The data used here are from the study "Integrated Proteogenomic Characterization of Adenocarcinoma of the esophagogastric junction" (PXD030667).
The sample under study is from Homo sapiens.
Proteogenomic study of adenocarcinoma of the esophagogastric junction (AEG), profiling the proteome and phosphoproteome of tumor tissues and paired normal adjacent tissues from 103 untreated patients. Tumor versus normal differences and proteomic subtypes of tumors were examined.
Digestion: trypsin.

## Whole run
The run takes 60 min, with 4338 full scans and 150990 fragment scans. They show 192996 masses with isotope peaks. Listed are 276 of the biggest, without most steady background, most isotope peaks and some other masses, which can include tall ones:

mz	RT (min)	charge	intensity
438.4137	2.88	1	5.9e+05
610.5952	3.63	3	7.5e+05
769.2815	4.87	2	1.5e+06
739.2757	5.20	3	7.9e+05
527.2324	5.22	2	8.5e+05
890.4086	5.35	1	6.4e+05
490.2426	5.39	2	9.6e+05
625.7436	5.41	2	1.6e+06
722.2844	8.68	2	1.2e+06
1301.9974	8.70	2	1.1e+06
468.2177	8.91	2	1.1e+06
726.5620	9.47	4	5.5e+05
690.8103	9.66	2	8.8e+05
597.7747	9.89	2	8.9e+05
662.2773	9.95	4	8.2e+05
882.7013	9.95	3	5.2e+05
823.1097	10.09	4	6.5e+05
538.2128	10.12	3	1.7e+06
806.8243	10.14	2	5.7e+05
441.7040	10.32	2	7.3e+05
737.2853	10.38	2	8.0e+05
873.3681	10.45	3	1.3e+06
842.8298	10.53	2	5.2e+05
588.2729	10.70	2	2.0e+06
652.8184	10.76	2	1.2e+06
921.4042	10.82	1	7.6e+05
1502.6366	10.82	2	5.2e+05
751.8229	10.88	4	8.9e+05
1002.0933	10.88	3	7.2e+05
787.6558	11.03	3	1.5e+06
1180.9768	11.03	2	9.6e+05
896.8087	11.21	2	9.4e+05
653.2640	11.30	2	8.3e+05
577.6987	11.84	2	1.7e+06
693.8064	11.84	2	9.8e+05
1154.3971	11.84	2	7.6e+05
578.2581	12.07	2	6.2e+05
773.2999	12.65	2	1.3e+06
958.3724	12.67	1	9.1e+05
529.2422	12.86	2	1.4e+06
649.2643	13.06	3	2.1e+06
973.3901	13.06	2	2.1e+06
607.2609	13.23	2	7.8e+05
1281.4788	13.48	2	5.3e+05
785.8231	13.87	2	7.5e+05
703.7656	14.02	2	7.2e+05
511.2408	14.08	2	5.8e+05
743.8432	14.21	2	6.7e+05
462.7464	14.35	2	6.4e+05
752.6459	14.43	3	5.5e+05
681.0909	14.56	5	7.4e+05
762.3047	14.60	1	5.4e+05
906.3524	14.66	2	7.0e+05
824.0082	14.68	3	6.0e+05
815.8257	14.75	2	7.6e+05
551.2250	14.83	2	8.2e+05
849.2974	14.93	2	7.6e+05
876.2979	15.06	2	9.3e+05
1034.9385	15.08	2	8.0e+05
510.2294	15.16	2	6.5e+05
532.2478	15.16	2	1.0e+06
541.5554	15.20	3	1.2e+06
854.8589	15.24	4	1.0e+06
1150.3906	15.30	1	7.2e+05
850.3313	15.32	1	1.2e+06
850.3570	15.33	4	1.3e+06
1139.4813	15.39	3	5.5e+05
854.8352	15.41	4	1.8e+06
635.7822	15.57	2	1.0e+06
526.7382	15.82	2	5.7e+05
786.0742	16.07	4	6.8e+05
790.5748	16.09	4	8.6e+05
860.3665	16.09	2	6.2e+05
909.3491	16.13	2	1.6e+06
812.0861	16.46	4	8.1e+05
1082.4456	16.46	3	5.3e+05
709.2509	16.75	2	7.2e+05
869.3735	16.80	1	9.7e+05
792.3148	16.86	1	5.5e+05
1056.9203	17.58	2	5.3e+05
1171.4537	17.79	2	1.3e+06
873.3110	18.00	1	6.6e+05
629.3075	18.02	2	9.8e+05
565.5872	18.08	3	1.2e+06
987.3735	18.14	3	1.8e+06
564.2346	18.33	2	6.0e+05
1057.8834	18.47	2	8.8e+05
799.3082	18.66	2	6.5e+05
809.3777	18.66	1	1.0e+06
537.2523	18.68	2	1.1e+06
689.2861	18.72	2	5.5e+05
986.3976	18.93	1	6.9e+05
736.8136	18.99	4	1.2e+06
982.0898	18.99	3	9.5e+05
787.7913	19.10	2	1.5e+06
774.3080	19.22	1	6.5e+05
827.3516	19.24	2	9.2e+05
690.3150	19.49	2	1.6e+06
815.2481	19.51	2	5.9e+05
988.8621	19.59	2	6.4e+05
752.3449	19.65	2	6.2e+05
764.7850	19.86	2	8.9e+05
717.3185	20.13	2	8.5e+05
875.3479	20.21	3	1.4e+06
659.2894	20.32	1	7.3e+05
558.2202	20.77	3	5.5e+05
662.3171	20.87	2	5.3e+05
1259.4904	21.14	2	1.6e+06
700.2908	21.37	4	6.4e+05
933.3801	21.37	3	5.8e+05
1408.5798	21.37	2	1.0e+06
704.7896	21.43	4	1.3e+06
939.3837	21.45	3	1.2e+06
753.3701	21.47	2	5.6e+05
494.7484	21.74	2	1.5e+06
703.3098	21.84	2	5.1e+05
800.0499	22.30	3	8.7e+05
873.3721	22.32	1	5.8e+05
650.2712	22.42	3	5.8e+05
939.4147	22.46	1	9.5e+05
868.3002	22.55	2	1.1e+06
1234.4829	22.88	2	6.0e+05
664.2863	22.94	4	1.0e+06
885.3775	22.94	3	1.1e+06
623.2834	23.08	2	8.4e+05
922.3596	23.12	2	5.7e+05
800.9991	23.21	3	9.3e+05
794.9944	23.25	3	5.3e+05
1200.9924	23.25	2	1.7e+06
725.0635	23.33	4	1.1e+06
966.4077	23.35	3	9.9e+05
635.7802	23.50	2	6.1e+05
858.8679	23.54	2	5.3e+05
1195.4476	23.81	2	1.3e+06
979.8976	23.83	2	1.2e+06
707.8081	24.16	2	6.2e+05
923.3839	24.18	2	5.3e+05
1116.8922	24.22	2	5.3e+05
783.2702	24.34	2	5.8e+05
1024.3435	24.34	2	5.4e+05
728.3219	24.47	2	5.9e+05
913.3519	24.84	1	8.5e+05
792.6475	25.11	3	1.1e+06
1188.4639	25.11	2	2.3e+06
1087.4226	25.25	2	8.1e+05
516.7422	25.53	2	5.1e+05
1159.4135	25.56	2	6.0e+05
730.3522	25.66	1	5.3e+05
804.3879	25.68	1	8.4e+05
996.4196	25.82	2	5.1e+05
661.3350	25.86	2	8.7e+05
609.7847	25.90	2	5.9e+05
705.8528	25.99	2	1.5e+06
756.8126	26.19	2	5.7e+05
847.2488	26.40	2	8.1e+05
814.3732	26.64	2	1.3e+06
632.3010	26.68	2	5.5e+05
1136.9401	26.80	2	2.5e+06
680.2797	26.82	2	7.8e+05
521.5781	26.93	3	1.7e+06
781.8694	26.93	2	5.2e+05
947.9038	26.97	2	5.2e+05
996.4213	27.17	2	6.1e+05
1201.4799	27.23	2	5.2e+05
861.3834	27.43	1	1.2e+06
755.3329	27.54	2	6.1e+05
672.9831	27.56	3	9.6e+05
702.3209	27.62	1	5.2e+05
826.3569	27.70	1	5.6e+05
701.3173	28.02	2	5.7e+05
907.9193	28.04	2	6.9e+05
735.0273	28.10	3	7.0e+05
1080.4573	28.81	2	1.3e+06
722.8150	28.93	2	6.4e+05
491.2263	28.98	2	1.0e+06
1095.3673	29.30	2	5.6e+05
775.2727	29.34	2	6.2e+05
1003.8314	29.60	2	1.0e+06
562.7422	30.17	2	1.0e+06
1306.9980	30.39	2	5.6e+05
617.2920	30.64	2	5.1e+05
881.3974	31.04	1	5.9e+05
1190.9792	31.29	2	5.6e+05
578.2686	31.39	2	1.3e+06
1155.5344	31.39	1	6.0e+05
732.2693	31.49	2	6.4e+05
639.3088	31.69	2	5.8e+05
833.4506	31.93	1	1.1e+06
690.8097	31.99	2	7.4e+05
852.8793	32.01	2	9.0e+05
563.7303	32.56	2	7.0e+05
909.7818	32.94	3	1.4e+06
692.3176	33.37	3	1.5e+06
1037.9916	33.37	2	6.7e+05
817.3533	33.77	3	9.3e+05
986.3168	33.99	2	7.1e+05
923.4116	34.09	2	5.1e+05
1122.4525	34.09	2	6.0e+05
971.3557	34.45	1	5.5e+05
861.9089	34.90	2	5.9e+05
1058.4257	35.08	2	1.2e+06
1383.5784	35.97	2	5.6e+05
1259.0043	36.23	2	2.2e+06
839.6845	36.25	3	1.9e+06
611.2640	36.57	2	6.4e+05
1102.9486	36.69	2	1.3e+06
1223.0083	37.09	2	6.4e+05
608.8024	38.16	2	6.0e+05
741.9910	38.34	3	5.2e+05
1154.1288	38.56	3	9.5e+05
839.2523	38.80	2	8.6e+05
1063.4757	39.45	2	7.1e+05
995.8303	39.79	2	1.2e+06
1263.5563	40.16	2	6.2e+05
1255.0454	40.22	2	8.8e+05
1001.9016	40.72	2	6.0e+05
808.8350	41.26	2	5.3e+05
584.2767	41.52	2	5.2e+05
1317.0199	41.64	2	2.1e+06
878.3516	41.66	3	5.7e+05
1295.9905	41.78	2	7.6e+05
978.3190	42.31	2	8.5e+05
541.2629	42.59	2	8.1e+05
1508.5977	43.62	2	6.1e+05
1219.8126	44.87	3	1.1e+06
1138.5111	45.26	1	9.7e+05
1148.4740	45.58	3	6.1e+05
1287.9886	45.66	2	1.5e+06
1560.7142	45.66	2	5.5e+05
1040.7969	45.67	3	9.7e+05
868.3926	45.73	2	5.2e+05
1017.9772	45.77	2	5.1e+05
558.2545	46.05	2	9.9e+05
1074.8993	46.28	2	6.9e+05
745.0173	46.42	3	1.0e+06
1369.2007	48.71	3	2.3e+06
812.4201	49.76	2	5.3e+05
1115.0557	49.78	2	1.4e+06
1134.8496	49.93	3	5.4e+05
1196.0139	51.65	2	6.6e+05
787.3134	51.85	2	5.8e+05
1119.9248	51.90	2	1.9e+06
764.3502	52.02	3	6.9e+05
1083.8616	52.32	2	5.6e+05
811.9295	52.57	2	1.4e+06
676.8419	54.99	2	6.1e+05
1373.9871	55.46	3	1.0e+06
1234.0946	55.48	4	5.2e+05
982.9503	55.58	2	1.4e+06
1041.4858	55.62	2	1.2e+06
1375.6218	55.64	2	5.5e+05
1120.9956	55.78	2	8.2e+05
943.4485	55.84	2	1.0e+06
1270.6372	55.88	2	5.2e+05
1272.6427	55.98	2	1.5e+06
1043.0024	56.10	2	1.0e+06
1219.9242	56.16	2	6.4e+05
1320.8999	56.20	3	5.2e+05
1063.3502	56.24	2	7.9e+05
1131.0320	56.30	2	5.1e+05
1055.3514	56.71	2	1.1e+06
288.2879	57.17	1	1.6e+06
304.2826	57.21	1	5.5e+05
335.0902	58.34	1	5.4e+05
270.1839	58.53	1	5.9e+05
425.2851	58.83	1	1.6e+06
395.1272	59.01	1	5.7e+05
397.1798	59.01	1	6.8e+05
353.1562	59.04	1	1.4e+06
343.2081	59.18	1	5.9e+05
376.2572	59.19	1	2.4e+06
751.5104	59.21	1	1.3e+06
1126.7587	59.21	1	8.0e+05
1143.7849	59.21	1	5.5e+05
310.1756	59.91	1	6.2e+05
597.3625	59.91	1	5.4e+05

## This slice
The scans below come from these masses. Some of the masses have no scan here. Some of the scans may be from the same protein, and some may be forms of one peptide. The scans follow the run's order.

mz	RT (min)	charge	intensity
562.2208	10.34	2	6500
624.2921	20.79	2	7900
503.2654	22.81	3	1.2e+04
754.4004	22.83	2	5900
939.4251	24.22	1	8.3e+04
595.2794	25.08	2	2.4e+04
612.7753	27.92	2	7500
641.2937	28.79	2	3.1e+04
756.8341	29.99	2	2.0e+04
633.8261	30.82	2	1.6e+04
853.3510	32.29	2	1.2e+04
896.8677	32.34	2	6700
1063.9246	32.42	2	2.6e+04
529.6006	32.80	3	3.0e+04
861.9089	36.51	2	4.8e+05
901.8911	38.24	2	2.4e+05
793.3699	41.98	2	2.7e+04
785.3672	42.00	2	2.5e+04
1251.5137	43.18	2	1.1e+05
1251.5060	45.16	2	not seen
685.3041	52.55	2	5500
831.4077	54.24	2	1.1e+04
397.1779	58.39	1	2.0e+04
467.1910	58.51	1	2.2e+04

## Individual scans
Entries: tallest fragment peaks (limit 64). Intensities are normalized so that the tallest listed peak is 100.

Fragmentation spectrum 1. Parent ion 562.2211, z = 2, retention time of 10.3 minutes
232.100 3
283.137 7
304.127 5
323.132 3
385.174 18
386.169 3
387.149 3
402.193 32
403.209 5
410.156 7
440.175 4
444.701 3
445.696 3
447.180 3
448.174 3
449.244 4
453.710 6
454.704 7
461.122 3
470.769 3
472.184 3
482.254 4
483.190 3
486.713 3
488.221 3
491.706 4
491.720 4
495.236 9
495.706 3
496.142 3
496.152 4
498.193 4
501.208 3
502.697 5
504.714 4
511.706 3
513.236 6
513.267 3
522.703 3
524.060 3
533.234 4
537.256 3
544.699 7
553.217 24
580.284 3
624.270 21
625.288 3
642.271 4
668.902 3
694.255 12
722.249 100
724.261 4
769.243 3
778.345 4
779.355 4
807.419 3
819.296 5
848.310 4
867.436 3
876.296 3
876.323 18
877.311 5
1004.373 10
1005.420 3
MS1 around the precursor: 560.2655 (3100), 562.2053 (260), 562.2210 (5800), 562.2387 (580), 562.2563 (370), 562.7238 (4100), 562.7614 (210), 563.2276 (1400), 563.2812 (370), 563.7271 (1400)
Marked peaks: y4 402.193; b4 496.152; b6 +PE 722.249; b7 +P 819.296; b7^2 410.156; b8 +G 876.323; b9 +Q 1004.373; b9^2 502.697; y4-NH3 385.174; b5-H3PO4 495.236; b6-H3PO4 624.270; b8-H3PO4 778.345; b9-H3PO4^2 453.710; a6 694.255; precursor-H3PO4^2 513.236; precursor-H2O^2 553.217; int(PGQ) 283.137
Putative peptide: GDRS[Phospho]PEPGQT [confident, 99%]
Protein: Neuroblast differentiation-associated protein AHNAK (AHNAK, Q09666)

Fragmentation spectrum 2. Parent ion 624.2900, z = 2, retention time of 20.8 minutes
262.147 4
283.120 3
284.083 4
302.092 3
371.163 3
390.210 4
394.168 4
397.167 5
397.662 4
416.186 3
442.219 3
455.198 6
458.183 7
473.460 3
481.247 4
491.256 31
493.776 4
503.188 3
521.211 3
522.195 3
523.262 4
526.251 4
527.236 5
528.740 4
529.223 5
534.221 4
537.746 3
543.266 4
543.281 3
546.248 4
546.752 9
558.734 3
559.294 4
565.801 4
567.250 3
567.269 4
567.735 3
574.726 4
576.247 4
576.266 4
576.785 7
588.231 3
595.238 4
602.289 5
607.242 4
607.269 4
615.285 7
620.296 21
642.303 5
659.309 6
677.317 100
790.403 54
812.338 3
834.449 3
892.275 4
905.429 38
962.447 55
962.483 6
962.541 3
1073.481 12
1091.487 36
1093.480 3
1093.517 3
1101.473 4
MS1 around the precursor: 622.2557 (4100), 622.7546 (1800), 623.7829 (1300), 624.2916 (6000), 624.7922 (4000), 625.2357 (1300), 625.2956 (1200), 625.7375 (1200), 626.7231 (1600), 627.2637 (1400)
Marked peaks: y2 +SR 262.147; y3 +Q 390.210; y4 +T 491.256; y5 +E 620.296; y6 +G 677.317; y7 +L 790.403; y8 +D 905.429; y9 +G 962.447; y10 +E 1091.487; y10^2 546.248; b5 458.183; b11 1073.481; y5-H2O 602.289; y6-H2O 659.309; precursor-H2O^2 615.285
Putative peptide: GVEGDLGETQSR [confident, 99%]
Protein: Neuroblast differentiation-associated protein AHNAK (AHNAK, Q09666)

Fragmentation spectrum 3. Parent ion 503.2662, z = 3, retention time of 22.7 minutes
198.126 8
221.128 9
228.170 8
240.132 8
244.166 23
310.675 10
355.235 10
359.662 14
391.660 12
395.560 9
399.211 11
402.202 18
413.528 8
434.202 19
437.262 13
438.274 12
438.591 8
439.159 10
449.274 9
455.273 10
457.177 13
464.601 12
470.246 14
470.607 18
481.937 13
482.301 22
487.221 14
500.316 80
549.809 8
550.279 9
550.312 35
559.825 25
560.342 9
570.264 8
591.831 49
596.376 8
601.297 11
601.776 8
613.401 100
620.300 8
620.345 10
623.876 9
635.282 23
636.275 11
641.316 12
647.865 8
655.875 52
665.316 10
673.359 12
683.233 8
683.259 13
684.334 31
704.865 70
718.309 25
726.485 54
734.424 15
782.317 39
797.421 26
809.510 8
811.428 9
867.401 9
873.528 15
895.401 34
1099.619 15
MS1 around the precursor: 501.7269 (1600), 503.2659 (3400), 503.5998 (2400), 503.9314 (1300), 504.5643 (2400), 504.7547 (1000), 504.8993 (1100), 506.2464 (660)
Marked peaks: y2 +PK 244.166; y4 +QK 500.316; y5 +I 613.401; y6 +I 726.485; y7 +M[Oxidation] 873.528; y7^2 437.262; y9 +PE 1099.619; y9^2 550.312; y11^2 +KT[Phospho] 704.865; y11^3 470.246; b2 +VK 228.170; b5 +T[Phospho]PE 635.282; b6 +M[Oxidation] 782.317; b6^2 391.660; b7 +I 895.401; y3-NH3 355.235; y5-NH3 596.376; y10-H3PO4^2 591.831; y11-H3PO4^2 655.875; b6-H3PO4 684.334; b7-H3PO4 797.421; b7-H3PO4^2 399.211; a7 867.401; precursor-H3PO4^3 470.607; precursor-CH4SO^3 481.937; int(PEM[Oxidation]I) 487.221
Putative peptide: VKT[Phospho]PEM[Oxidation]IIQKPK [confident, 99%]
Protein: Neuroblast differentiation-associated protein AHNAK (AHNAK, Q09666)

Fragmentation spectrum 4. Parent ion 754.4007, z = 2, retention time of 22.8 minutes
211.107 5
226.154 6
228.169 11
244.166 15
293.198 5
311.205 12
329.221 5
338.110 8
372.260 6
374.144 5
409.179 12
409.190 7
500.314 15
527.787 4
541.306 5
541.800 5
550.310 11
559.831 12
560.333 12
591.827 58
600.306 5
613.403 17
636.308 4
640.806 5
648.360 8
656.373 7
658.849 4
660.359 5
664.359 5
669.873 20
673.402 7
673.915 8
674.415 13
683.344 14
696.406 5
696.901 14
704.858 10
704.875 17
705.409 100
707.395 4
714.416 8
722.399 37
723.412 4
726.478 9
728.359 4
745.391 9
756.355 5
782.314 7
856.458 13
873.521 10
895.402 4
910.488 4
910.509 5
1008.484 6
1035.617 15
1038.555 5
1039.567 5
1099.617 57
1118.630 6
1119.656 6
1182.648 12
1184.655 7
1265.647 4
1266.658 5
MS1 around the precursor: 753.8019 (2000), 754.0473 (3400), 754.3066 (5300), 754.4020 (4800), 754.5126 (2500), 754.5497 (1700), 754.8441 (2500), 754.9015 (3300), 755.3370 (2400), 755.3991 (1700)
The same neutral mass as scan 3, at another charge and at about the same time. The peaks in common include scan 3's y2, y4, y5, y6, y7, y9, y9^2 and y11^2.
Marked peaks: y2 +PK 244.166; y3 +K 372.260; y4 +Q 500.314; y5 +I 613.403; y6 +I 726.478; y7 +M[Oxidation] 873.521; y9 +PE 1099.617; y9^2 550.310; y11^2 +KT[Phospho] 704.875; b2 +VK 228.169; b3 +T[Phospho] 409.190; b6 +PEM[Oxidation] 782.314; b7 +I 895.402; b8 +I 1008.484; y2-H2O 226.154; y9-CH4SO 1035.617; y9-H2O^2 541.306; y9-NH3^2 541.800; y10-H3PO4 1182.648; y10-H3PO4^2 591.827; b3-H3PO4 311.205; b8-H3PO4 910.509; b9-H3PO4 1038.555; precursor-H3PO4^2 705.409; precursor-CH4SO^2 722.399; precursor-H2O^2 745.391; int(PEM[Oxidation]II) 600.306; int(PEM[Oxidation]IIQ) 728.359; b9-H3PO4+i 1039.567
Putative peptide: VKT[Phospho]PEM[Oxidation]IIQKPK [confident, 99%]
Protein: Neuroblast differentiation-associated protein AHNAK (AHNAK, Q09666)

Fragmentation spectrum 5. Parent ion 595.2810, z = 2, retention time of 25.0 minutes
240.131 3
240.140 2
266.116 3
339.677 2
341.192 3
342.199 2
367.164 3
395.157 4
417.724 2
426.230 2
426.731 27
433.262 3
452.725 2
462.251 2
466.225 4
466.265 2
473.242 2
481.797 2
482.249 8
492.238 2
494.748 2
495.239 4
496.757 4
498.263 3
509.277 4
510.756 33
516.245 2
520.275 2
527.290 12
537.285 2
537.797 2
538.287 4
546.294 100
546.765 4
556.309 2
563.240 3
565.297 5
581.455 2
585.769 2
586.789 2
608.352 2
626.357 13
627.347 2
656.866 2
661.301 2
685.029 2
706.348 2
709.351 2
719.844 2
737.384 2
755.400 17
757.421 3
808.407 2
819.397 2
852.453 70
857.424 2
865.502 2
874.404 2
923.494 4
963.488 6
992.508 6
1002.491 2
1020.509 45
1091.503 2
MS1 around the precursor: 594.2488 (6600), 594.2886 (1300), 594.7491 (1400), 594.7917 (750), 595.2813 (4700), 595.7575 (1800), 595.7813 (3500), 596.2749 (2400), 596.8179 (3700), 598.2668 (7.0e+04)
Marked peaks: y3 +GHK 341.192; y5 +SV 527.290; y6 +V 626.357; y7 +E 755.400; y8 +P 852.453; y8^2 426.731; y9 +A 923.494; y9^2 462.251; y5-H2O 509.277; y6-H2O 608.352; y7-H2O 737.384; y8-H2O^2 417.724; y10-H3PO4 992.508; y10-H3PO4^2 496.757; b3-H3PO4 240.131; b5-H3PO4 466.225; b6-H3PO4 565.297; b9-H3PO4 808.407; b10-H3PO4^2 473.242; precursor-H3PO4^2 546.294
Putative peptide: VS[Phospho]APEVSVGHK [confident, 99%]
Protein: Neuroblast differentiation-associated protein AHNAK (AHNAK, Q09666)

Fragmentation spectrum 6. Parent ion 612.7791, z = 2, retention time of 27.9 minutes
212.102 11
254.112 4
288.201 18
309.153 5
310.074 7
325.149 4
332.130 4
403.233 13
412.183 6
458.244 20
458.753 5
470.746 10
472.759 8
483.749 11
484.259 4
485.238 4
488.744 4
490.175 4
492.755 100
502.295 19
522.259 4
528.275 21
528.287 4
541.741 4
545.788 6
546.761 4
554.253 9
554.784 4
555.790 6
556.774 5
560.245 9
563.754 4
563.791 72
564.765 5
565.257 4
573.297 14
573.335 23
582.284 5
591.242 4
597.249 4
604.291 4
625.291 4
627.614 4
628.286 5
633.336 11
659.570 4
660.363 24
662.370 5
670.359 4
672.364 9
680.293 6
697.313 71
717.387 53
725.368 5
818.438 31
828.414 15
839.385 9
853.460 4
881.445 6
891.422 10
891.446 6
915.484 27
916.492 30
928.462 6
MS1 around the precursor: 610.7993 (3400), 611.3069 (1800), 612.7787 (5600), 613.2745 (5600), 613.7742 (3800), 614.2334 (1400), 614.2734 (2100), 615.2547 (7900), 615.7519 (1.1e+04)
Marked peaks: y2 +IR 288.201; y3 +D 403.233; y4 +V 502.295; y5 +A 573.335; y6 +S 660.363; y7 +G 717.387; y8 +T 818.438; y9 +P 915.484; y9^2 458.244; y10^2 +S[Phospho] 541.741; b3 +AAS[Phospho] 310.074; y10-H3PO4^2 492.755; y11-H3PO4^2 528.275; b3-H3PO4 212.102; b4-H3PO4 309.153; b5-H2O 490.175; b7-H3PO4 554.253; b8-H3PO4 625.291; b10-H3PO4 839.385; precursor-H3PO4^2 563.791; y9+i 916.492
Putative peptide: AAS[Phospho]PTGSAVDIR [confident, 99%]
Protein: Neuroblast differentiation-associated protein AHNAK (AHNAK, Q09666)

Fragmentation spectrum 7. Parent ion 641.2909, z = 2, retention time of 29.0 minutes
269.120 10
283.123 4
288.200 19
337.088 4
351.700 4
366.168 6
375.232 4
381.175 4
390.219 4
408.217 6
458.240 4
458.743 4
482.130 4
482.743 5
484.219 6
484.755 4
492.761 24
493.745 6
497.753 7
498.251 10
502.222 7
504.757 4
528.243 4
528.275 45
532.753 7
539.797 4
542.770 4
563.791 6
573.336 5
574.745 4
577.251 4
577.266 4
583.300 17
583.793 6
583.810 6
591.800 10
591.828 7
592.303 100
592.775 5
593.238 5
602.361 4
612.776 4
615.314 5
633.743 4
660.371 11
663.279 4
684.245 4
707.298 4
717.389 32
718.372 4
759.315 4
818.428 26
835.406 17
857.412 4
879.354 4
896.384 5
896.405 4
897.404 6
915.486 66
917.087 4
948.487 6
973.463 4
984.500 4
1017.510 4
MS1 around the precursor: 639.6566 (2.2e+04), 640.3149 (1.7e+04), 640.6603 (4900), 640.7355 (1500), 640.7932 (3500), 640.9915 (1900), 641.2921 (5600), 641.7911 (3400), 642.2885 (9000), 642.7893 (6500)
Against scan 6, this peptide measures about 57.02 Da heavier. Shared peaks include scan 6's y2, y5, y6, y7, y8, y9 and y9^2.
Marked peaks: y2 +IR 288.200; y5 +AVD 573.336; y6 +S 660.371; y7 +G 717.389; y8 +T 818.428; y9 +P 915.486; y9^2 458.240; y11^2 +AS[Phospho] 577.266; y12^2 +A 612.776; b10 879.354; y10-H3PO4 984.500; y10-H3PO4^2 492.761; y10-H2O^2 532.753; y11-H3PO4^2 528.275; y12-H3PO4^2 563.791; b4-H3PO4 269.120; b5-H3PO4 366.168; b11-H3PO4 896.405; precursor-H3PO4^2 592.303; y9^2+i 458.743
Putative peptide: GAAS[Phospho]PTGSAVDIR [confident, 99%]
Protein: Neuroblast differentiation-associated protein AHNAK (AHNAK, Q09666)

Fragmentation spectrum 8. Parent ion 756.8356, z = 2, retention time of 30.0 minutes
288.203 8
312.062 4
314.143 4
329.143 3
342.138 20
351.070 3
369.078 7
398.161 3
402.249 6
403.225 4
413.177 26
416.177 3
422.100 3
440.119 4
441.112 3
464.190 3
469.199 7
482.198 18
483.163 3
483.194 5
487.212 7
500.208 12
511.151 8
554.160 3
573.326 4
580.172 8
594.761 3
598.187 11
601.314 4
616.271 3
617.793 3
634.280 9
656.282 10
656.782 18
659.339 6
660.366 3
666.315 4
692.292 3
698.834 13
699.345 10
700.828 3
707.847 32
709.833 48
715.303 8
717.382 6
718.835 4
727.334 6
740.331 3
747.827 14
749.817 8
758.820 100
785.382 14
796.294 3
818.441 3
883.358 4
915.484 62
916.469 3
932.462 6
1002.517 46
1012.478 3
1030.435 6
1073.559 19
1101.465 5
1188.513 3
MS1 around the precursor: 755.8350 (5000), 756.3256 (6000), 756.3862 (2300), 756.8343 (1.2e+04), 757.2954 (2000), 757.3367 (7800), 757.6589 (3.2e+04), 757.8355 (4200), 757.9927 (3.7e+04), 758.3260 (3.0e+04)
Against scan 7, the neutral mass is about 231.09 Da heavier. The peaks in common include that scan's y2, y5, y6, y7, y8 and y9.
Marked peaks: y2 +IR 288.203; y3 +D 403.225; y5 +AV 573.326; y6 +S 660.366; y7 +G 717.382; y8 +T 818.441; y9 +P 915.484; y10 +S 1002.517; y11 +A 1073.559; y13^2 +GA 601.314; b3 +S[Phospho]GS 312.062; b4 +G 369.078; b5 +A 440.119; b6 +A 511.151; b7 +S 598.187; b9 +PT 796.294; b4-H2O 351.070; b5-H3PO4 342.138; b5-H2O 422.100; b6-H3PO4 413.177; b7-H3PO4 500.208; b7-H2O 580.172; b13-H3PO4 1012.478; precursor-H3PO4^2 707.847; precursor-H2O^2 747.827
Putative peptide: S[Phospho]GSGAASPTGSAVDIR [possible, 60%]; else SGS[Phospho]GAASPTGSAVDIR [possible, 40%]
The peaks do not settle the modification site.
Protein: Neuroblast differentiation-associated protein AHNAK (AHNAK, Q09666)

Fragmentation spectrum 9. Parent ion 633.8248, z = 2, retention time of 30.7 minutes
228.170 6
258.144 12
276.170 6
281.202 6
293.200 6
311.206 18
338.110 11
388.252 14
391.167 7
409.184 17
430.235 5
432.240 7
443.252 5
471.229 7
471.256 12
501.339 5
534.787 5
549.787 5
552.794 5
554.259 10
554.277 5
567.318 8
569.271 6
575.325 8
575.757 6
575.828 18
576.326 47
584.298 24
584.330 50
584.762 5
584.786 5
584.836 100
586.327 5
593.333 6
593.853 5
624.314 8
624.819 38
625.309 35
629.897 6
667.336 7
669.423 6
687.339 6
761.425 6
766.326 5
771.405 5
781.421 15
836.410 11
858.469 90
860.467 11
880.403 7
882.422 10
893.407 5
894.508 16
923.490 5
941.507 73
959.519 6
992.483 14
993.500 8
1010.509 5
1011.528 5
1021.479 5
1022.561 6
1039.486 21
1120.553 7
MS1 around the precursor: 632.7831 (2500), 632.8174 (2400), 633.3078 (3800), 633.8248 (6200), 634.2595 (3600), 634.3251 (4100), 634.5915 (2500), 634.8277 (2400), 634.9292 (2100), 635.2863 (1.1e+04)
Against scan 3, this peptide measures about 241.14 Da lighter. Recurring here: that scan's b2. Moved by the same mass, divided by the ion's charge: scan 3's y9 to 858.469 (y7 here), y11^2 to 584.298 (y9^2 here).
Marked peaks: y3 +IQK 388.252; y4 +I 501.339; y6 +EM 761.425; y7 +P 858.469; y8 +T[Phospho] 1039.486; y9^2 +K 584.298; b2 +VK 228.170; b3 +T[Phospho] 409.184; b6 +PEM 766.326; b8 +II 992.483; b9 +Q 1120.553; y2-NH3 258.144; y8-H3PO4 941.507; y8-H2O 1021.479; y8-H3PO4^2 471.256; b3-H3PO4 311.206; b3-H2O 391.167; b7-H3PO4 781.421; b8-H3PO4 894.508; b9-H3PO4 1022.561; precursor-H3PO4^2 584.836; precursor-H2O^2 624.819; precursor-NH3^2 625.309; int(PEMI) 471.229
Putative peptide: VKT[Phospho]PEMIIQK [confident, 99%]
Protein: Neuroblast differentiation-associated protein AHNAK (AHNAK, Q09666)

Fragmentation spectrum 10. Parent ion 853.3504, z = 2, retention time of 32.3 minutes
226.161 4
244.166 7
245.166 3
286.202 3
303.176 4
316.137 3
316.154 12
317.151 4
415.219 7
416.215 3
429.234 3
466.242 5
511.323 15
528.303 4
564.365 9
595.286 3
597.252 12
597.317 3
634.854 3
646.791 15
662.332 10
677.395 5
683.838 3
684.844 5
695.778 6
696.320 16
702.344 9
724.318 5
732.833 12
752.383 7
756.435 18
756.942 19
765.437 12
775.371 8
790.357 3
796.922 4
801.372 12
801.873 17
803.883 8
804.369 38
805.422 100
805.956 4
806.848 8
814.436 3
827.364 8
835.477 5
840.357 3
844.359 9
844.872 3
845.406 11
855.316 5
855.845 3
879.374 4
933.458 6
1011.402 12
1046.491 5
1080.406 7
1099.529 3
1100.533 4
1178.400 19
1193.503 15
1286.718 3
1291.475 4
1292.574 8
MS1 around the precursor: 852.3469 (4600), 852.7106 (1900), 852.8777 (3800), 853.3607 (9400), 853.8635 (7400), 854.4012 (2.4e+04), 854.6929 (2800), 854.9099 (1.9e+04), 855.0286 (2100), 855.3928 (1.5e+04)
Marked peaks: y2 +QR 303.176; y3 +Y 466.242; y4 +E 595.286; y5 +E 724.318; y8 +GDD 1011.402; y9 +S[Phospho] 1178.400; y10 +L 1291.475; y11^2 +V 695.778; b3 +SEV 316.154; b4 +V 415.219; b5 +L 528.303; y9-H3PO4 1080.406; y10-H3PO4 1193.503; y10-H3PO4^2 597.252; y11-H3PO4 1292.574; y11-H3PO4^2 646.791; y12-H3PO4^2 696.320; b6-H3PO4 597.317; precursor-H3PO4^2 804.369; precursor-H2O^2 844.359
Putative peptide: SEVVLS[Phospho]GDDEEYQR [confident, 99%]
Protein: Neuroblast differentiation-associated protein AHNAK (AHNAK, Q09666)

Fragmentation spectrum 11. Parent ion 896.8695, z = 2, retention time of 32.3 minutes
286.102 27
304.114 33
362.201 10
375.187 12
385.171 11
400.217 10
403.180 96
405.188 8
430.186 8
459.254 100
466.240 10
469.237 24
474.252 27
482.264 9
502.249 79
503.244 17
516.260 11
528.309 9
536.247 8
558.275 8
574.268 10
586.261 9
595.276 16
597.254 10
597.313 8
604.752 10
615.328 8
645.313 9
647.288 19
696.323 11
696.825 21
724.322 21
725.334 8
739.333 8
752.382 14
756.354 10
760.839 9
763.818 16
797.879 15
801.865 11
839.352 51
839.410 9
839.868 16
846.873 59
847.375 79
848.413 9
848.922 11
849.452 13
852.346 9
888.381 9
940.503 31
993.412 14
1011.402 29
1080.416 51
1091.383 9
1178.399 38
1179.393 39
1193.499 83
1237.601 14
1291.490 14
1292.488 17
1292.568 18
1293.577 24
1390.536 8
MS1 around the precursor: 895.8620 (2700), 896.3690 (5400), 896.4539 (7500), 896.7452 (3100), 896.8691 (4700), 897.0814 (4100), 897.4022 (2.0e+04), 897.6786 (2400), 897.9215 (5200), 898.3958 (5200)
Compared with scan 10, the neutral mass is about 87.04 Da heavier. Recurring here: that scan's y3, y4, y5, y8, y9 and y10. Shifted by that mass: that scan's b4 to 502.249 (b5 here), b5 to 615.328 (b6 here).
Marked peaks: y3 +YQR 466.240; y4 +E 595.276; y5 +E 724.322; y8 +GDD 1011.402; y9 +S[Phospho] 1178.399; y10 +L 1291.490; y11 +V 1390.536; b3 +SSE 304.114; b4 +V 403.180; b5 +V 502.249; b6 +L 615.328; b8 +S[Phospho]G 839.352; y9-H3PO4 1080.416; y10-H3PO4 1193.499; y10-H3PO4^2 597.254; y11-H3PO4 1292.568; y12-H3PO4^2 696.323; y13-H3PO4^2 760.839; b3-H2O 286.102; b4-H2O 385.171; b6-H2O 597.313; a4 375.187; a5 474.252; y9+i 1179.393; y10+i 1292.488; y11-H3PO4+i 1293.577
Putative peptide: SSEVVLS[Phospho]GDDEEYQR [confident, 99%]
Protein: Neuroblast differentiation-associated protein AHNAK (AHNAK, Q09666)

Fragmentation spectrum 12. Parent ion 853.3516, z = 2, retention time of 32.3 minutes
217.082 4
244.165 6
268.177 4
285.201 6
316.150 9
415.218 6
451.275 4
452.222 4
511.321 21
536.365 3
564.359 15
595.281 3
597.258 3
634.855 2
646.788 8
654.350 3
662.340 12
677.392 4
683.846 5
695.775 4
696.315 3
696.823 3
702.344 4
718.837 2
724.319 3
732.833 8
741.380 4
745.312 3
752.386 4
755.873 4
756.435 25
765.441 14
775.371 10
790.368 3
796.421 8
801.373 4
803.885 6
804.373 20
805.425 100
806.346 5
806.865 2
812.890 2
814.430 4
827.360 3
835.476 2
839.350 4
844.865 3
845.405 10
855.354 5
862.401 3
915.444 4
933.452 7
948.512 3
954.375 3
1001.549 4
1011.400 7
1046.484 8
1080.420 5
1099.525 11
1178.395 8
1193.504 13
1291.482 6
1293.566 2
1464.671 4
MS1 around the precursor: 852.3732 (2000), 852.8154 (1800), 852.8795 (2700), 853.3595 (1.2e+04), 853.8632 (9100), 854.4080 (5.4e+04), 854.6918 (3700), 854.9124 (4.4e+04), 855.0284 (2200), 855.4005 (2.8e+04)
Same precursor as scan 10 and at about the same time. The peaks in common include scan 10's b3, b4, y4, y5, y8, y9, y10 and y11^2.
Marked peaks: y4 595.281; y5 +E 724.319; y6 +D 839.350; y7 +D 954.375; y8 +G 1011.400; y9 +S[Phospho] 1178.395; y10 +L 1291.482; y11^2 +V 695.775; y12^2 +V 745.312; b2 +SE 217.082; b3 +V 316.150; b4 +V 415.218; y9-H3PO4 1080.420; y10-H3PO4 1193.504; y10-H3PO4^2 597.258; y11-H3PO4^2 646.788; y12-H3PO4^2 696.315; b7-H3PO4 654.350
Putative peptide: SEVVLS[Phospho]GDDEEYQR [confident, 99%]
Protein: Neuroblast differentiation-associated protein AHNAK (AHNAK, Q09666)

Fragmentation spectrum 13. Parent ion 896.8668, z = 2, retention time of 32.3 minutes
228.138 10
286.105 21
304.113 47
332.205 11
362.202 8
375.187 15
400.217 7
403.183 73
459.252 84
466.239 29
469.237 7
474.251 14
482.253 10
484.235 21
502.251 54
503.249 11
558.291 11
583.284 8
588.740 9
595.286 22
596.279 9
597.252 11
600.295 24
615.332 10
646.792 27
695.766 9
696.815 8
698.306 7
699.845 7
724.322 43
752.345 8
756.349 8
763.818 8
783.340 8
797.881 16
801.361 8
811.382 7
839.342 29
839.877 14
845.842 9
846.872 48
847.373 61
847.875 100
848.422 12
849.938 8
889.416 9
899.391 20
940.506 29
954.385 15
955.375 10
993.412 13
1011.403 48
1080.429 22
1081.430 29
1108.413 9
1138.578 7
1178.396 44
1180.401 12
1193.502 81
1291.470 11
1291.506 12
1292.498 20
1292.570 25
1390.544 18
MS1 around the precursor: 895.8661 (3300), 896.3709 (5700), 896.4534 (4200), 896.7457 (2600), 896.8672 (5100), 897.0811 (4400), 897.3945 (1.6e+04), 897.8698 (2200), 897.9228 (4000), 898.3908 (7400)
Same precursor as scan 11 and at about the same time. Recurring here: that scan's b8, y3, y4, y5, y8, y9, y10 and y11.
Marked peaks: y3 +YQR 466.239; y4 +E 595.286; y5 +E 724.322; y8 +GDD 1011.403; y9 +S[Phospho] 1178.396; y10 +L 1291.470; y11 +V 1390.544; y11^2 695.766; b3 +SSE 304.113; b4 +V 403.183; b5 +V 502.251; b6 +L 615.332; b8 +S[Phospho]G 839.342; b9 +D 954.385; y9-H3PO4 1080.429; y10-H3PO4 1193.502; y10-H3PO4^2 597.252; y11-H3PO4 1292.570; y11-H3PO4^2 646.792; b3-H2O 286.105; b5-H2O 484.235; a4 375.187; a5 474.251; precursor-H3PO4^2 847.875; y9-H3PO4+i 1081.430
Putative peptide: SSEVVLS[Phospho]GDDEEYQR [confident, 99%]
Protein: Neuroblast differentiation-associated protein AHNAK (AHNAK, Q09666)

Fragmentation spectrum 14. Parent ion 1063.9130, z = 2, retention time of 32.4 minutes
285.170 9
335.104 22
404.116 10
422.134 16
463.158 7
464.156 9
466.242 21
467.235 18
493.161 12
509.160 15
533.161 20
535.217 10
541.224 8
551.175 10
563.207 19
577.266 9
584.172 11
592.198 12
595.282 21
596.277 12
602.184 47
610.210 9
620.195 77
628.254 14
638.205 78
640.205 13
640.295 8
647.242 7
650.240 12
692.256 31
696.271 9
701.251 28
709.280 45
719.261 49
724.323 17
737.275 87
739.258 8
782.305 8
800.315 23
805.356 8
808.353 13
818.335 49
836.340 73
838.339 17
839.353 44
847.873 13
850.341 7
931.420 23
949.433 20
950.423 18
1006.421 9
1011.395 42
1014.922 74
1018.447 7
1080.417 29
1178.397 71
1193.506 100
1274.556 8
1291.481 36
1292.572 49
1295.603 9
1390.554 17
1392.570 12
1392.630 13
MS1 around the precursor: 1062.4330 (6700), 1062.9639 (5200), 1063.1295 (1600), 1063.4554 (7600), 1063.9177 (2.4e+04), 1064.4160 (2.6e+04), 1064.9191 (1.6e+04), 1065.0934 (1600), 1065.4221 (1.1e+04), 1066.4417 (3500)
Compared with scan 11, this peptide measures about 334.09 Da heavier. Shared peaks include scan 11's y3, y4, y5, y8, y9, y10 and y11. Shifted by that mass: scan 11's b3 to 638.205 (b6 here), b4 to 737.275 (b7 here), b5 to 836.340 (b8 here), b6 to 949.433 (b9 here).
Marked peaks: y3 +YQR 466.242; y4 +E 595.282; y5 +E 724.323; y6 +D 839.353; y8 +GD 1011.395; y9 +S[Phospho] 1178.397; y10 +L 1291.481; y11 +V 1390.554; b3 +SSC[Carbamidomethyl] 335.104; b4 +S 422.134; b5 +S 509.160; b6 +E 638.205; b7 +V 737.275; b8 +V 836.340; b9 +L 949.433; y4-H2O 577.266; y9-H3PO4 1080.417; y10-H3PO4 1193.506; y11-H3PO4 1292.572; y15-H3PO4^2 847.873; b4-H2O 404.116; b6-H2O 620.195; b7-H2O 719.261; b8-H2O 818.335; b9-H2O 931.420; b10-H3PO4 1018.447; a6 610.210; a7 709.280; a8 808.353; precursor-H3PO4^2 1014.922
Putative peptide: SSC[Carbamidomethyl]SSEVVLS[Phospho]GDDEEYQR [confident, 99%]
Protein: Neuroblast differentiation-associated protein AHNAK (AHNAK, Q09666)

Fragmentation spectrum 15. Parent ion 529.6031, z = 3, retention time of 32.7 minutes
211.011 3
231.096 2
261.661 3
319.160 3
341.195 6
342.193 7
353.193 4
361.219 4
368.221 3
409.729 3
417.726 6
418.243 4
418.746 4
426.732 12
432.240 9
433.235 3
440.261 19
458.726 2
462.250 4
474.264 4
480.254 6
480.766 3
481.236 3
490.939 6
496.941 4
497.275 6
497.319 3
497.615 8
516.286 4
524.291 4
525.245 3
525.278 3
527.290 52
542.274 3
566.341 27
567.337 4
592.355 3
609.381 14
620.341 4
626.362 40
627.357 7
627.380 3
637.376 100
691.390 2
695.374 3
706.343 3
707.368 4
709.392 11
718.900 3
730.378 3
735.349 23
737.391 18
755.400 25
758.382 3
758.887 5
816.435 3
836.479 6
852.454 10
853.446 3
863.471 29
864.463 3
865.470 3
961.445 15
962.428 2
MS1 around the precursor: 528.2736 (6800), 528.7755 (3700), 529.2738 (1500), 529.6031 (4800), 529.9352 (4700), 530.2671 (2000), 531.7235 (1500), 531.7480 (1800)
Compared with scan 5, this peptide measures about 397.24 Da heavier. The peaks in common include scan 5's y3, y5, y6, y7, y8, y8^2 and y9^2.
Marked peaks: y3 +GHK 341.195; y4 +V 440.261; y5 +S 527.290; y6 +V 626.362; y7 +E 755.400; y8 +P 852.454; y8^2 426.732; y9^2 +A 462.250; y14^2 758.382; b5 497.319; b7 +S[Phospho]A 735.349; b9 +PE 961.445; b9^2 481.236; y7-H2O 737.391; y8-H2O^2 417.726; y14-H3PO4^2 709.392; b6-H3PO4 566.341; b7-H3PO4 637.376; b9-H3PO4 863.471; b9-H3PO4^2 432.240; precursor-H3PO4^3 496.941; precursor-H3PO4^3+i 497.275
Putative peptide: AGLRVS[Phospho]APEVSVGHK [confident, 99%]
Protein: Neuroblast differentiation-associated protein AHNAK (AHNAK, Q09666)

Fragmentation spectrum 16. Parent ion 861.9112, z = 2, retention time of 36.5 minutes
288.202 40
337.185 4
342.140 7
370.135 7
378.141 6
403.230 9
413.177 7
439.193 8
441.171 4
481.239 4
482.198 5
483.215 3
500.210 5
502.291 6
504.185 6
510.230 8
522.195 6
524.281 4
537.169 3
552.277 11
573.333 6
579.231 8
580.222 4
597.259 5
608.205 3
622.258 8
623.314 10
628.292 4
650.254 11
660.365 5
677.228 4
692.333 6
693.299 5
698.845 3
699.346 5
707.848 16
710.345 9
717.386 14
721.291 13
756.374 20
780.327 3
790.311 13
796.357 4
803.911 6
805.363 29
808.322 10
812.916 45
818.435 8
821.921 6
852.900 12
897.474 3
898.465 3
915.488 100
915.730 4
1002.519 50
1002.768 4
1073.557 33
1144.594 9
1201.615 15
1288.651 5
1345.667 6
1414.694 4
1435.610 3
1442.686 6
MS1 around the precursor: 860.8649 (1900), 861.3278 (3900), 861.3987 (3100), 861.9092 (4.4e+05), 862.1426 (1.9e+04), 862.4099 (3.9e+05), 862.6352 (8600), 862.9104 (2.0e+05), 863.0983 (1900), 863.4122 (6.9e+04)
Relative to scan 7, the neutral mass is about 441.24 Da heavier. Shared peaks include scan 7's y2, y5, y6, y7, y8 and y9.
Marked peaks: y2 +IR 288.202; y3 +D 403.230; y5 +AV 573.333; y6 +S 660.365; y7 +G 717.386; y8 +T 818.435; y9 +P 915.488; y10 +S 1002.519; y11 +A 1073.557; y12 +A 1144.594; y13 +G 1201.615; y14 +S 1288.651; y15 +G 1345.667; y17^2 +PS[Phospho] 805.363; b3 +LPS[Phospho] 378.141; b5 +GS 522.195; b7 +GA 650.254; b8 +A 721.291; b9 +S 808.322; b16 1435.610; y9-H2O 897.474; y9-NH3 898.465; y16-H3PO4 1414.694; y16-H3PO4^2 707.848; y17-H3PO4^2 756.374; y17-H2O^2 796.357; b4-H3PO4 337.185; b5-H2O 504.185; b6-H3PO4 481.239; b7-H3PO4 552.277; b8-H3PO4 623.314; b9-H3PO4 710.345; b9-H2O 790.311; a7 622.258; a8 693.299; a9 780.327; precursor-H3PO4^2 812.916; precursor-H2O^2 852.900; int(PS[Phospho]GSGA) 537.169
Putative peptide: LPS[Phospho]GSGAASPTGSAVDIR [confident, 99%]
Protein: Neuroblast differentiation-associated protein AHNAK (AHNAK, Q09666)

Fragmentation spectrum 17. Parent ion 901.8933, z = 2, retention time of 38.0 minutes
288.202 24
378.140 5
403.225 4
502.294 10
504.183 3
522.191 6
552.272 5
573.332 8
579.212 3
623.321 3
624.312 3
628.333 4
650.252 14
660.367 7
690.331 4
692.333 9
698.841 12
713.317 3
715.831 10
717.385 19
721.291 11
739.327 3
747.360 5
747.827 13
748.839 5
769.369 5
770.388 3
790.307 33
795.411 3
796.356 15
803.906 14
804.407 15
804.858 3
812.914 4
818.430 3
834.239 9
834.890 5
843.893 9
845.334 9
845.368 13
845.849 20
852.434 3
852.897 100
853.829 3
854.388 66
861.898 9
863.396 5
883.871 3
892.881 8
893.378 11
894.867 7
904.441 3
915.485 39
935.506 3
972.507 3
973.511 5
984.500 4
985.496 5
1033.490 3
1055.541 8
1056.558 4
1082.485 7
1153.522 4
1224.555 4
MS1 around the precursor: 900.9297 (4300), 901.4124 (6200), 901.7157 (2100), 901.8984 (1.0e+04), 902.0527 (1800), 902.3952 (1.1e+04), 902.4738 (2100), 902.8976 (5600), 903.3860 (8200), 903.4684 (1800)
Against scan 16, this peptide measures about 79.96 Da heavier. The peaks in common include that scan's b8, y2, y3, y5, y6, y7, y8 and y9. Moved by the same mass, divided by the ion's charge: scan 16's y10 to 1082.485, y11 to 1153.522, y12 to 1224.555, y17^2 to 845.334.
Marked peaks: y2 +IR 288.202; y3 +D 403.225; y4 +V 502.294; y5 +A 573.332; y6 +S 660.367; y7 +G 717.385; y8 +T 818.430; y9 +P 915.485; y10 +S[Phospho] 1082.485; y11 +A 1153.522; y12 +A 1224.555; y15^2 +GSG 713.317; y17^2 +PS[Phospho] 845.334; b3 +LPS[Phospho] 378.140; b5 +GS 522.191; b6 +G 579.212; b7 +A 650.252; b8 +A 721.291; y10-H3PO4 984.500; y11-H3PO4 1055.541; y16-H3PO4^2 747.827; y17-H3PO4^2 796.356; b5-H2O 504.183; b7-H3PO4 552.272; b8-H3PO4 623.321; b9-H3PO4 790.307; precursor-H3PO4^2 852.897; precursor-H2O^2 892.881; precursor-NH3^2 893.378
Putative peptide: LPS[Phospho]GSGAAS[Phospho]PTGSAVDIR [probable, 90%]; else LPSGS[Phospho]GAAS[Phospho]PTGSAVDIR [unlikely, 10%]
The peaks do not settle the modification site.
Protein: Neuroblast differentiation-associated protein AHNAK (AHNAK, Q09666)

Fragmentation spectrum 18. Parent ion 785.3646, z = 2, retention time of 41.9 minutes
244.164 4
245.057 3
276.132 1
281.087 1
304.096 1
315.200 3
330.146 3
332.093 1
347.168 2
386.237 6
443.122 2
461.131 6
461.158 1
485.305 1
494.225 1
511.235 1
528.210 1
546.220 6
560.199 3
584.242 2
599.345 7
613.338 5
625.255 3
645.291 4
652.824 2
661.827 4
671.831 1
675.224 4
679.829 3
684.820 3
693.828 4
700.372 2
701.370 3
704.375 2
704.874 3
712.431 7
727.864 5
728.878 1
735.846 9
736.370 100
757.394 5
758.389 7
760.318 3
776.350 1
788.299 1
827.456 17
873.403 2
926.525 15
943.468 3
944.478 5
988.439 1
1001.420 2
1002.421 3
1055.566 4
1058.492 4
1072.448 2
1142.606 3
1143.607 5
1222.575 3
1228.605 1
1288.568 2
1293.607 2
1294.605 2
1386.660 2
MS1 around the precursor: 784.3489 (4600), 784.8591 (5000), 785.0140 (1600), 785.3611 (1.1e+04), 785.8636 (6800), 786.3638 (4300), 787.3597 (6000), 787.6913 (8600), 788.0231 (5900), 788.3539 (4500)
Marked peaks: y2 +PK 244.164; y3 +A 315.200; y4 +A 386.237; y5 +V 485.305; y6 +N 599.345; y7 +L 712.431; y8 +D 827.456; y9 +V 926.525; y10 +E 1055.566; y11 +S 1142.606; b2 +IS[Phospho] 281.087; y13-H3PO4^2 679.829; b3-H3PO4 330.146; b5-H3PO4 546.220; b6-H3PO4 645.291; b7-H3PO4 760.318; b8-H3PO4 873.403; precursor-H3PO4^2 736.370; precursor-H2O^2 776.350; y11+i 1143.607
Putative peptide: IS[Phospho]M[Oxidation]SEVDLNVAAPK [probable, 95%]; else ISM[Oxidation]S[Phospho]EVDLNVAAPK [unlikely, 5%]
The peaks do not settle the modification site.
Protein: Neuroblast differentiation-associated protein AHNAK (AHNAK, Q09666)
Probably co-isolated: FQAYDWGSPVQNR [z=2] - b2 276.132; b3 347.168; y5 613.338; b5 625.255; y6 700.372; y7 757.394; y8 943.468; y9 1058.492

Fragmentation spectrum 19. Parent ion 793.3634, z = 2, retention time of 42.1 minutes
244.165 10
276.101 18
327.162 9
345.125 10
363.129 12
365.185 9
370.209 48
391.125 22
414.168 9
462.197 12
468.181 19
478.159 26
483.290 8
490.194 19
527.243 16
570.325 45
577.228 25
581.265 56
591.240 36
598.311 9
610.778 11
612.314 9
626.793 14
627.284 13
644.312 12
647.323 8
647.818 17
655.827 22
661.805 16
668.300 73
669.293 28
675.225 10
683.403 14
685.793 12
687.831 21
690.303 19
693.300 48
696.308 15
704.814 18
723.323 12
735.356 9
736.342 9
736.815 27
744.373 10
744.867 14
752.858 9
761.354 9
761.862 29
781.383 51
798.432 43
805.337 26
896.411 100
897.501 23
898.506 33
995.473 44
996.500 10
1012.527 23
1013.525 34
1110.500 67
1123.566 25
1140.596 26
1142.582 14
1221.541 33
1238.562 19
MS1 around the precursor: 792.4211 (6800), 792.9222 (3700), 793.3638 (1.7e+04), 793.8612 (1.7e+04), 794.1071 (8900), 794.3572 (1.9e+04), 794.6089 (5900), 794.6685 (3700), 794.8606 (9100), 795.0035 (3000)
Marked peaks: y2 +PK 244.165; y4 +GS[Phospho] 468.181; y5 +L 581.265; y6 +S 668.300; y7 +L 781.383; y8 +D 896.411; y9 +V 995.473; y10 +D 1110.500; y11 +Q 1238.562; y12^2 +M[Oxidation] 693.300; y13^2 +S 736.815; b5 591.240; b6 +V 690.303; b7 +D 805.337; y4-H3PO4 370.209; y5-H3PO4 483.290; y6-H3PO4 570.325; y7-H3PO4 683.403; y8-H3PO4 798.432; y9-H3PO4 897.501; y10-H3PO4 1012.527; y11-H3PO4 1140.596; y11-NH3 1221.541; y11-H2O^2 610.778; y12-H3PO4^2 644.312; y13-H3PO4^2 687.831; y13-CH4SO^2 704.814; b5-CH4SO 527.243; precursor-H3PO4^2 744.373; precursor-CH4SO^2 761.354; int(M[Oxidation]Q) 276.101; int(SM[Oxidation]Q) 363.129; int(M[Oxidation]QD) 391.125; int(SM[Oxidation]QD) 478.159; int(M[Oxidation]QDV) 490.194
Putative peptide: ISM[Oxidation]QDVDLSLGS[Phospho]PK [confident, 99%]
Protein: Neuroblast differentiation-associated protein AHNAK (AHNAK, Q09666)

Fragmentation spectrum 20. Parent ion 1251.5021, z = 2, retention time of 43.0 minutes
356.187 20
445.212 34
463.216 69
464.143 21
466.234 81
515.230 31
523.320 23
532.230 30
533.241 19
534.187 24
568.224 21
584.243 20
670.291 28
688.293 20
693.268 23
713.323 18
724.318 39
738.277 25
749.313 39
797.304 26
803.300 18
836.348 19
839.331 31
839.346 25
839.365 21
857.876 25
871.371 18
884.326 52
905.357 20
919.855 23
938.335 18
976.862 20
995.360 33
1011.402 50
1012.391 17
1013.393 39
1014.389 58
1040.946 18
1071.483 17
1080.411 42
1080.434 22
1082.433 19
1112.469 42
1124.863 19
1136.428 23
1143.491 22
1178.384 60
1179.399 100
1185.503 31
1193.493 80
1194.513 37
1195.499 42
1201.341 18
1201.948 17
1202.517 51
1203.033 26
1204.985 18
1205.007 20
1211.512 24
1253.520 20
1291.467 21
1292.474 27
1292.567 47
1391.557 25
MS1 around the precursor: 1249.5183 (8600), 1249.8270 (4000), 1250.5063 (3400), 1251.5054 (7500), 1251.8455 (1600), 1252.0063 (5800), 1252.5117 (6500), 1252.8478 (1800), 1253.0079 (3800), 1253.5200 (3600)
Relative to scan 14, this peptide measures about 375.18 Da heavier. Recurring here: scan 14's y3, y5, y6, y8, y9 and y10. Moved by the same mass: that scan's b4 to 797.304 (b7 here), b5 to 884.326 (b8 here), b6 to 1013.393 (b9 here), b8 to 1211.512 (b11 here).
Marked peaks: y3 +YQR 466.234; y5 +EE 724.318; y6 +D 839.346; y8 +GD 1011.402; y9 +S[Phospho] 1178.384; y10 +L 1291.467; y16^2 976.862; b4 463.216; b7 +SC[Carbamidomethyl]S 797.304; b8 +S 884.326; b9 +E 1013.393; b11 +VV 1211.512; y9-H3PO4 1080.434; y11-H3PO4 1292.567; b4-H2O 445.212; b5-H2O 532.230; b9-H2O 995.360; b11-H2O 1193.493; precursor-H3PO4^2 1202.517; int(C[Carbamidomethyl]SSE) 464.143; y10+i 1292.474
Putative peptide: EVFSSC[Carbamidomethyl]SSEVVLS[Phospho]GDDEEYQR [confident, 99%]
Protein: Neuroblast differentiation-associated protein AHNAK (AHNAK, Q09666)

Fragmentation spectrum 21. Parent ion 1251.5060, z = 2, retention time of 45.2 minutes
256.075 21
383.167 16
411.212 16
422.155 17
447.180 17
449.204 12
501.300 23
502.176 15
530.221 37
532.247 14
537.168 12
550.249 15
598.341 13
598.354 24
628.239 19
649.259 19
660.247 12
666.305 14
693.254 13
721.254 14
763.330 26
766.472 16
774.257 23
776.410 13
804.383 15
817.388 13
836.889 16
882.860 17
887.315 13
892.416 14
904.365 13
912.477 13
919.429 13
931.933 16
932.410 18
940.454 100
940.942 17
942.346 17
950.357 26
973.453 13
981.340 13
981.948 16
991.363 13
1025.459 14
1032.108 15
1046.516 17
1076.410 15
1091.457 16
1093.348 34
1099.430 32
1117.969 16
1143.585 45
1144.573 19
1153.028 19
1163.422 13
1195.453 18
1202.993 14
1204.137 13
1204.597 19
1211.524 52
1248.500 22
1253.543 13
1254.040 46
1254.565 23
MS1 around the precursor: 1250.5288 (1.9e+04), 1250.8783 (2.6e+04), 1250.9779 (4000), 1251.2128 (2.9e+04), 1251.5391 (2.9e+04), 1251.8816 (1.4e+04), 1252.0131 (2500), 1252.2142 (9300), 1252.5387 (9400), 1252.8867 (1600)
Marked peaks: y10 1211.524; b5 550.249; b9 1093.348; b5-H2O 532.247
Putative peptide: EVFSSC[Carbamidomethyl]SS[Phospho]EVVLSGDDEEYQR [unlikely, 30%]; else EVFSSC[Carbamidomethyl]S[Phospho]SEVVLSGDDEEYQR [unlikely, 15%]; else EVFSS[Phospho]C[Carbamidomethyl]SSEVVLSGDDEEYQR [unlikely, 5%]; else another sequence or form [possible, 50%]
The peaks do not settle the modification site.
Protein: Neuroblast differentiation-associated protein AHNAK (AHNAK, Q09666), if the peptide is right

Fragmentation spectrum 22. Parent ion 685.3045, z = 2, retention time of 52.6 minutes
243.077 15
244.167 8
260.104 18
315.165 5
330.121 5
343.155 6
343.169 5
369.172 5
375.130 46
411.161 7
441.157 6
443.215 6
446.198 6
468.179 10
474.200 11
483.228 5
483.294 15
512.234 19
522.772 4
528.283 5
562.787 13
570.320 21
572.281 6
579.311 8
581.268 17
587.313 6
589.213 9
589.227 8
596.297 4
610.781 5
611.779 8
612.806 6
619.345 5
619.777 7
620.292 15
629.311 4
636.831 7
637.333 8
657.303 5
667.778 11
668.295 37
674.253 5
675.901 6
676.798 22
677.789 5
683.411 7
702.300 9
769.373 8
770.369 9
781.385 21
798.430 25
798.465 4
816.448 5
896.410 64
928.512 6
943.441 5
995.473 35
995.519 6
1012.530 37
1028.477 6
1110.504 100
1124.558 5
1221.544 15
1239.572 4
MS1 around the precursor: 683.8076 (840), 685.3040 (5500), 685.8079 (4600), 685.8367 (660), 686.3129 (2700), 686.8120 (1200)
Against scan 19, the neutral mass is about 216.12 Da lighter. The peaks in common include that scan's y2, y4, y5, y6, y7, y8, y9 and y10. Shifted by that mass: scan 19's b5 to 375.130 (b3 here), b7 to 589.227 (b5 here).
Marked peaks: y2 +PK 244.167; y3 +S[Phospho] 411.161; y4 +G 468.179; y5 +L 581.268; y6 +S 668.295; y7 +L 781.385; y8 +D 896.410; y9 +V 995.473; y10 +D 1110.504; y11^2 +Q 619.777; b2 +MQ 260.104; b3 +D 375.130; b4 +V 474.200; b5 +D 589.227; b6 +L 702.300; y5-H3PO4 483.294; y6-H3PO4 570.320; y7-H3PO4 683.411; y8-H3PO4 798.430; y10-H3PO4 1012.530; y11-NH3 1221.544; y11-H2O^2 610.781; b2-NH3 243.077; b10-H3PO4 1028.477; precursor-NH3^2 676.798
Putative peptide: MQDVDLSLGS[Phospho]PK [confident, 99%]
Protein: Neuroblast differentiation-associated protein AHNAK (AHNAK, Q09666)

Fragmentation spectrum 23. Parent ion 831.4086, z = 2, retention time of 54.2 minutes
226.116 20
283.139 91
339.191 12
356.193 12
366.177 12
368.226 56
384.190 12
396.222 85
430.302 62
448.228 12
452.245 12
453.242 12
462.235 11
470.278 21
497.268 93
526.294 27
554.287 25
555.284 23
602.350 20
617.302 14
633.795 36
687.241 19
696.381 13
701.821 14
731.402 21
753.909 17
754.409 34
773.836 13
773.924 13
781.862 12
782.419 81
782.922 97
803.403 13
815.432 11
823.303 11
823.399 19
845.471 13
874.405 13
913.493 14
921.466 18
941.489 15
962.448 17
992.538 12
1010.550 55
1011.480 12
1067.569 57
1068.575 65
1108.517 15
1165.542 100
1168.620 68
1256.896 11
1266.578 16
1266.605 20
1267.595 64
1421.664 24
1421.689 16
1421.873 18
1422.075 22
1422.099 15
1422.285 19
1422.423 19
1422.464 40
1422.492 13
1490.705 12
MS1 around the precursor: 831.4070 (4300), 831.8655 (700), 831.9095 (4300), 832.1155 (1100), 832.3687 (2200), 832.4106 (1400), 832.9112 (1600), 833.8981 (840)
Marked peaks: y4 430.302; y6 +GD 602.350; y7 +E 731.402; y9 +S[Phospho]L 1011.480; y10 +P 1108.517; y11 +G 1165.542; y12 +T 1266.605; y12^2 633.795; b3 +GPQ 283.139; b4 +I 396.222; b5 +T 497.268; b6 +G 554.287; y9-H3PO4 913.493; y10-H3PO4 1010.550; y11-H3PO4 1067.569; y12-H3PO4 1168.620; y14-NH3 1490.705; y15-H3PO4^2 753.909; a4 368.226; a6 526.294; precursor-H3PO4^2 782.419; int(PQ) 226.116; precursor-H3PO4^2+i 782.922; y11-H3PO4+i 1068.575
Putative peptide: GPQITGPS[Phospho]LEGDLGLK [confident, 99%]
Protein: Neuroblast differentiation-associated protein AHNAK (AHNAK, Q09666)

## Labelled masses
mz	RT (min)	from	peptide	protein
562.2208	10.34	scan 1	GDRS[Phospho]PEPGQT	AHNAK
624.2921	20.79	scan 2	GVEGDLGETQSR	AHNAK
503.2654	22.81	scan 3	VKT[Phospho]PEM[Oxidation]IIQKPK	AHNAK
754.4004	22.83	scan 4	VKT[Phospho]PEM[Oxidation]IIQKPK	AHNAK
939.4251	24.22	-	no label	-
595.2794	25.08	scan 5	VS[Phospho]APEVSVGHK	AHNAK
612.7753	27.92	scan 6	AAS[Phospho]PTGSAVDIR	AHNAK
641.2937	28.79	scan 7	GAAS[Phospho]PTGSAVDIR	AHNAK
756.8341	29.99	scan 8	S[Phospho]GSGAASPTGSAVDIR (site uncertain)	AHNAK
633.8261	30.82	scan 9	VKT[Phospho]PEMIIQK	AHNAK
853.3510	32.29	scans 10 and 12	SEVVLS[Phospho]GDDEEYQR	AHNAK
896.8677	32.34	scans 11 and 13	SSEVVLS[Phospho]GDDEEYQR	AHNAK
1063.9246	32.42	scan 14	SSC[Carbamidomethyl]SSEVVLS[Phospho]GDDEEYQR	AHNAK
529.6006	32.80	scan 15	AGLRVS[Phospho]APEVSVGHK	AHNAK
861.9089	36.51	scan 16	LPS[Phospho]GSGAASPTGSAVDIR	AHNAK
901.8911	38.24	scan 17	LPS[Phospho]GSGAAS[Phospho]PTGSAVDIR (site uncertain)	AHNAK
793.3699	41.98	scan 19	ISM[Oxidation]QDVDLSLGS[Phospho]PK	AHNAK
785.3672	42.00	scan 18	IS[Phospho]M[Oxidation]SEVDLNVAAPK (site uncertain)	AHNAK
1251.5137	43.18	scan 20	EVFSSC[Carbamidomethyl]SSEVVLS[Phospho]GDDEEYQR	AHNAK
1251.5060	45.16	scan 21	EVFSSC[Carbamidomethyl]SS[Phospho]EVVLSGDDEEYQR (only a guess)	AHNAK, if the peptide is right
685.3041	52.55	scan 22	MQDVDLSLGS[Phospho]PK	AHNAK
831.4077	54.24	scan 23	GPQITGPS[Phospho]LEGDLGLK	AHNAK
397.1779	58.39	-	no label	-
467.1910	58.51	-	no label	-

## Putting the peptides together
- Scans 1, 2, 3, 4, 5, 6, 7, 8, 9, 10, 11, 12, 13, 14, 15, 16, 17, 18, 19, 20, 22 and 23: 18 peptides of Neuroblast differentiation-associated protein AHNAK (AHNAK, Q09666). These scans cover residues 90-99, 103-123, 138-149, 208-225, 327-341, 372-387, 488-513 and 569-582 of its 5890 residues. Scan 21 may belong here too.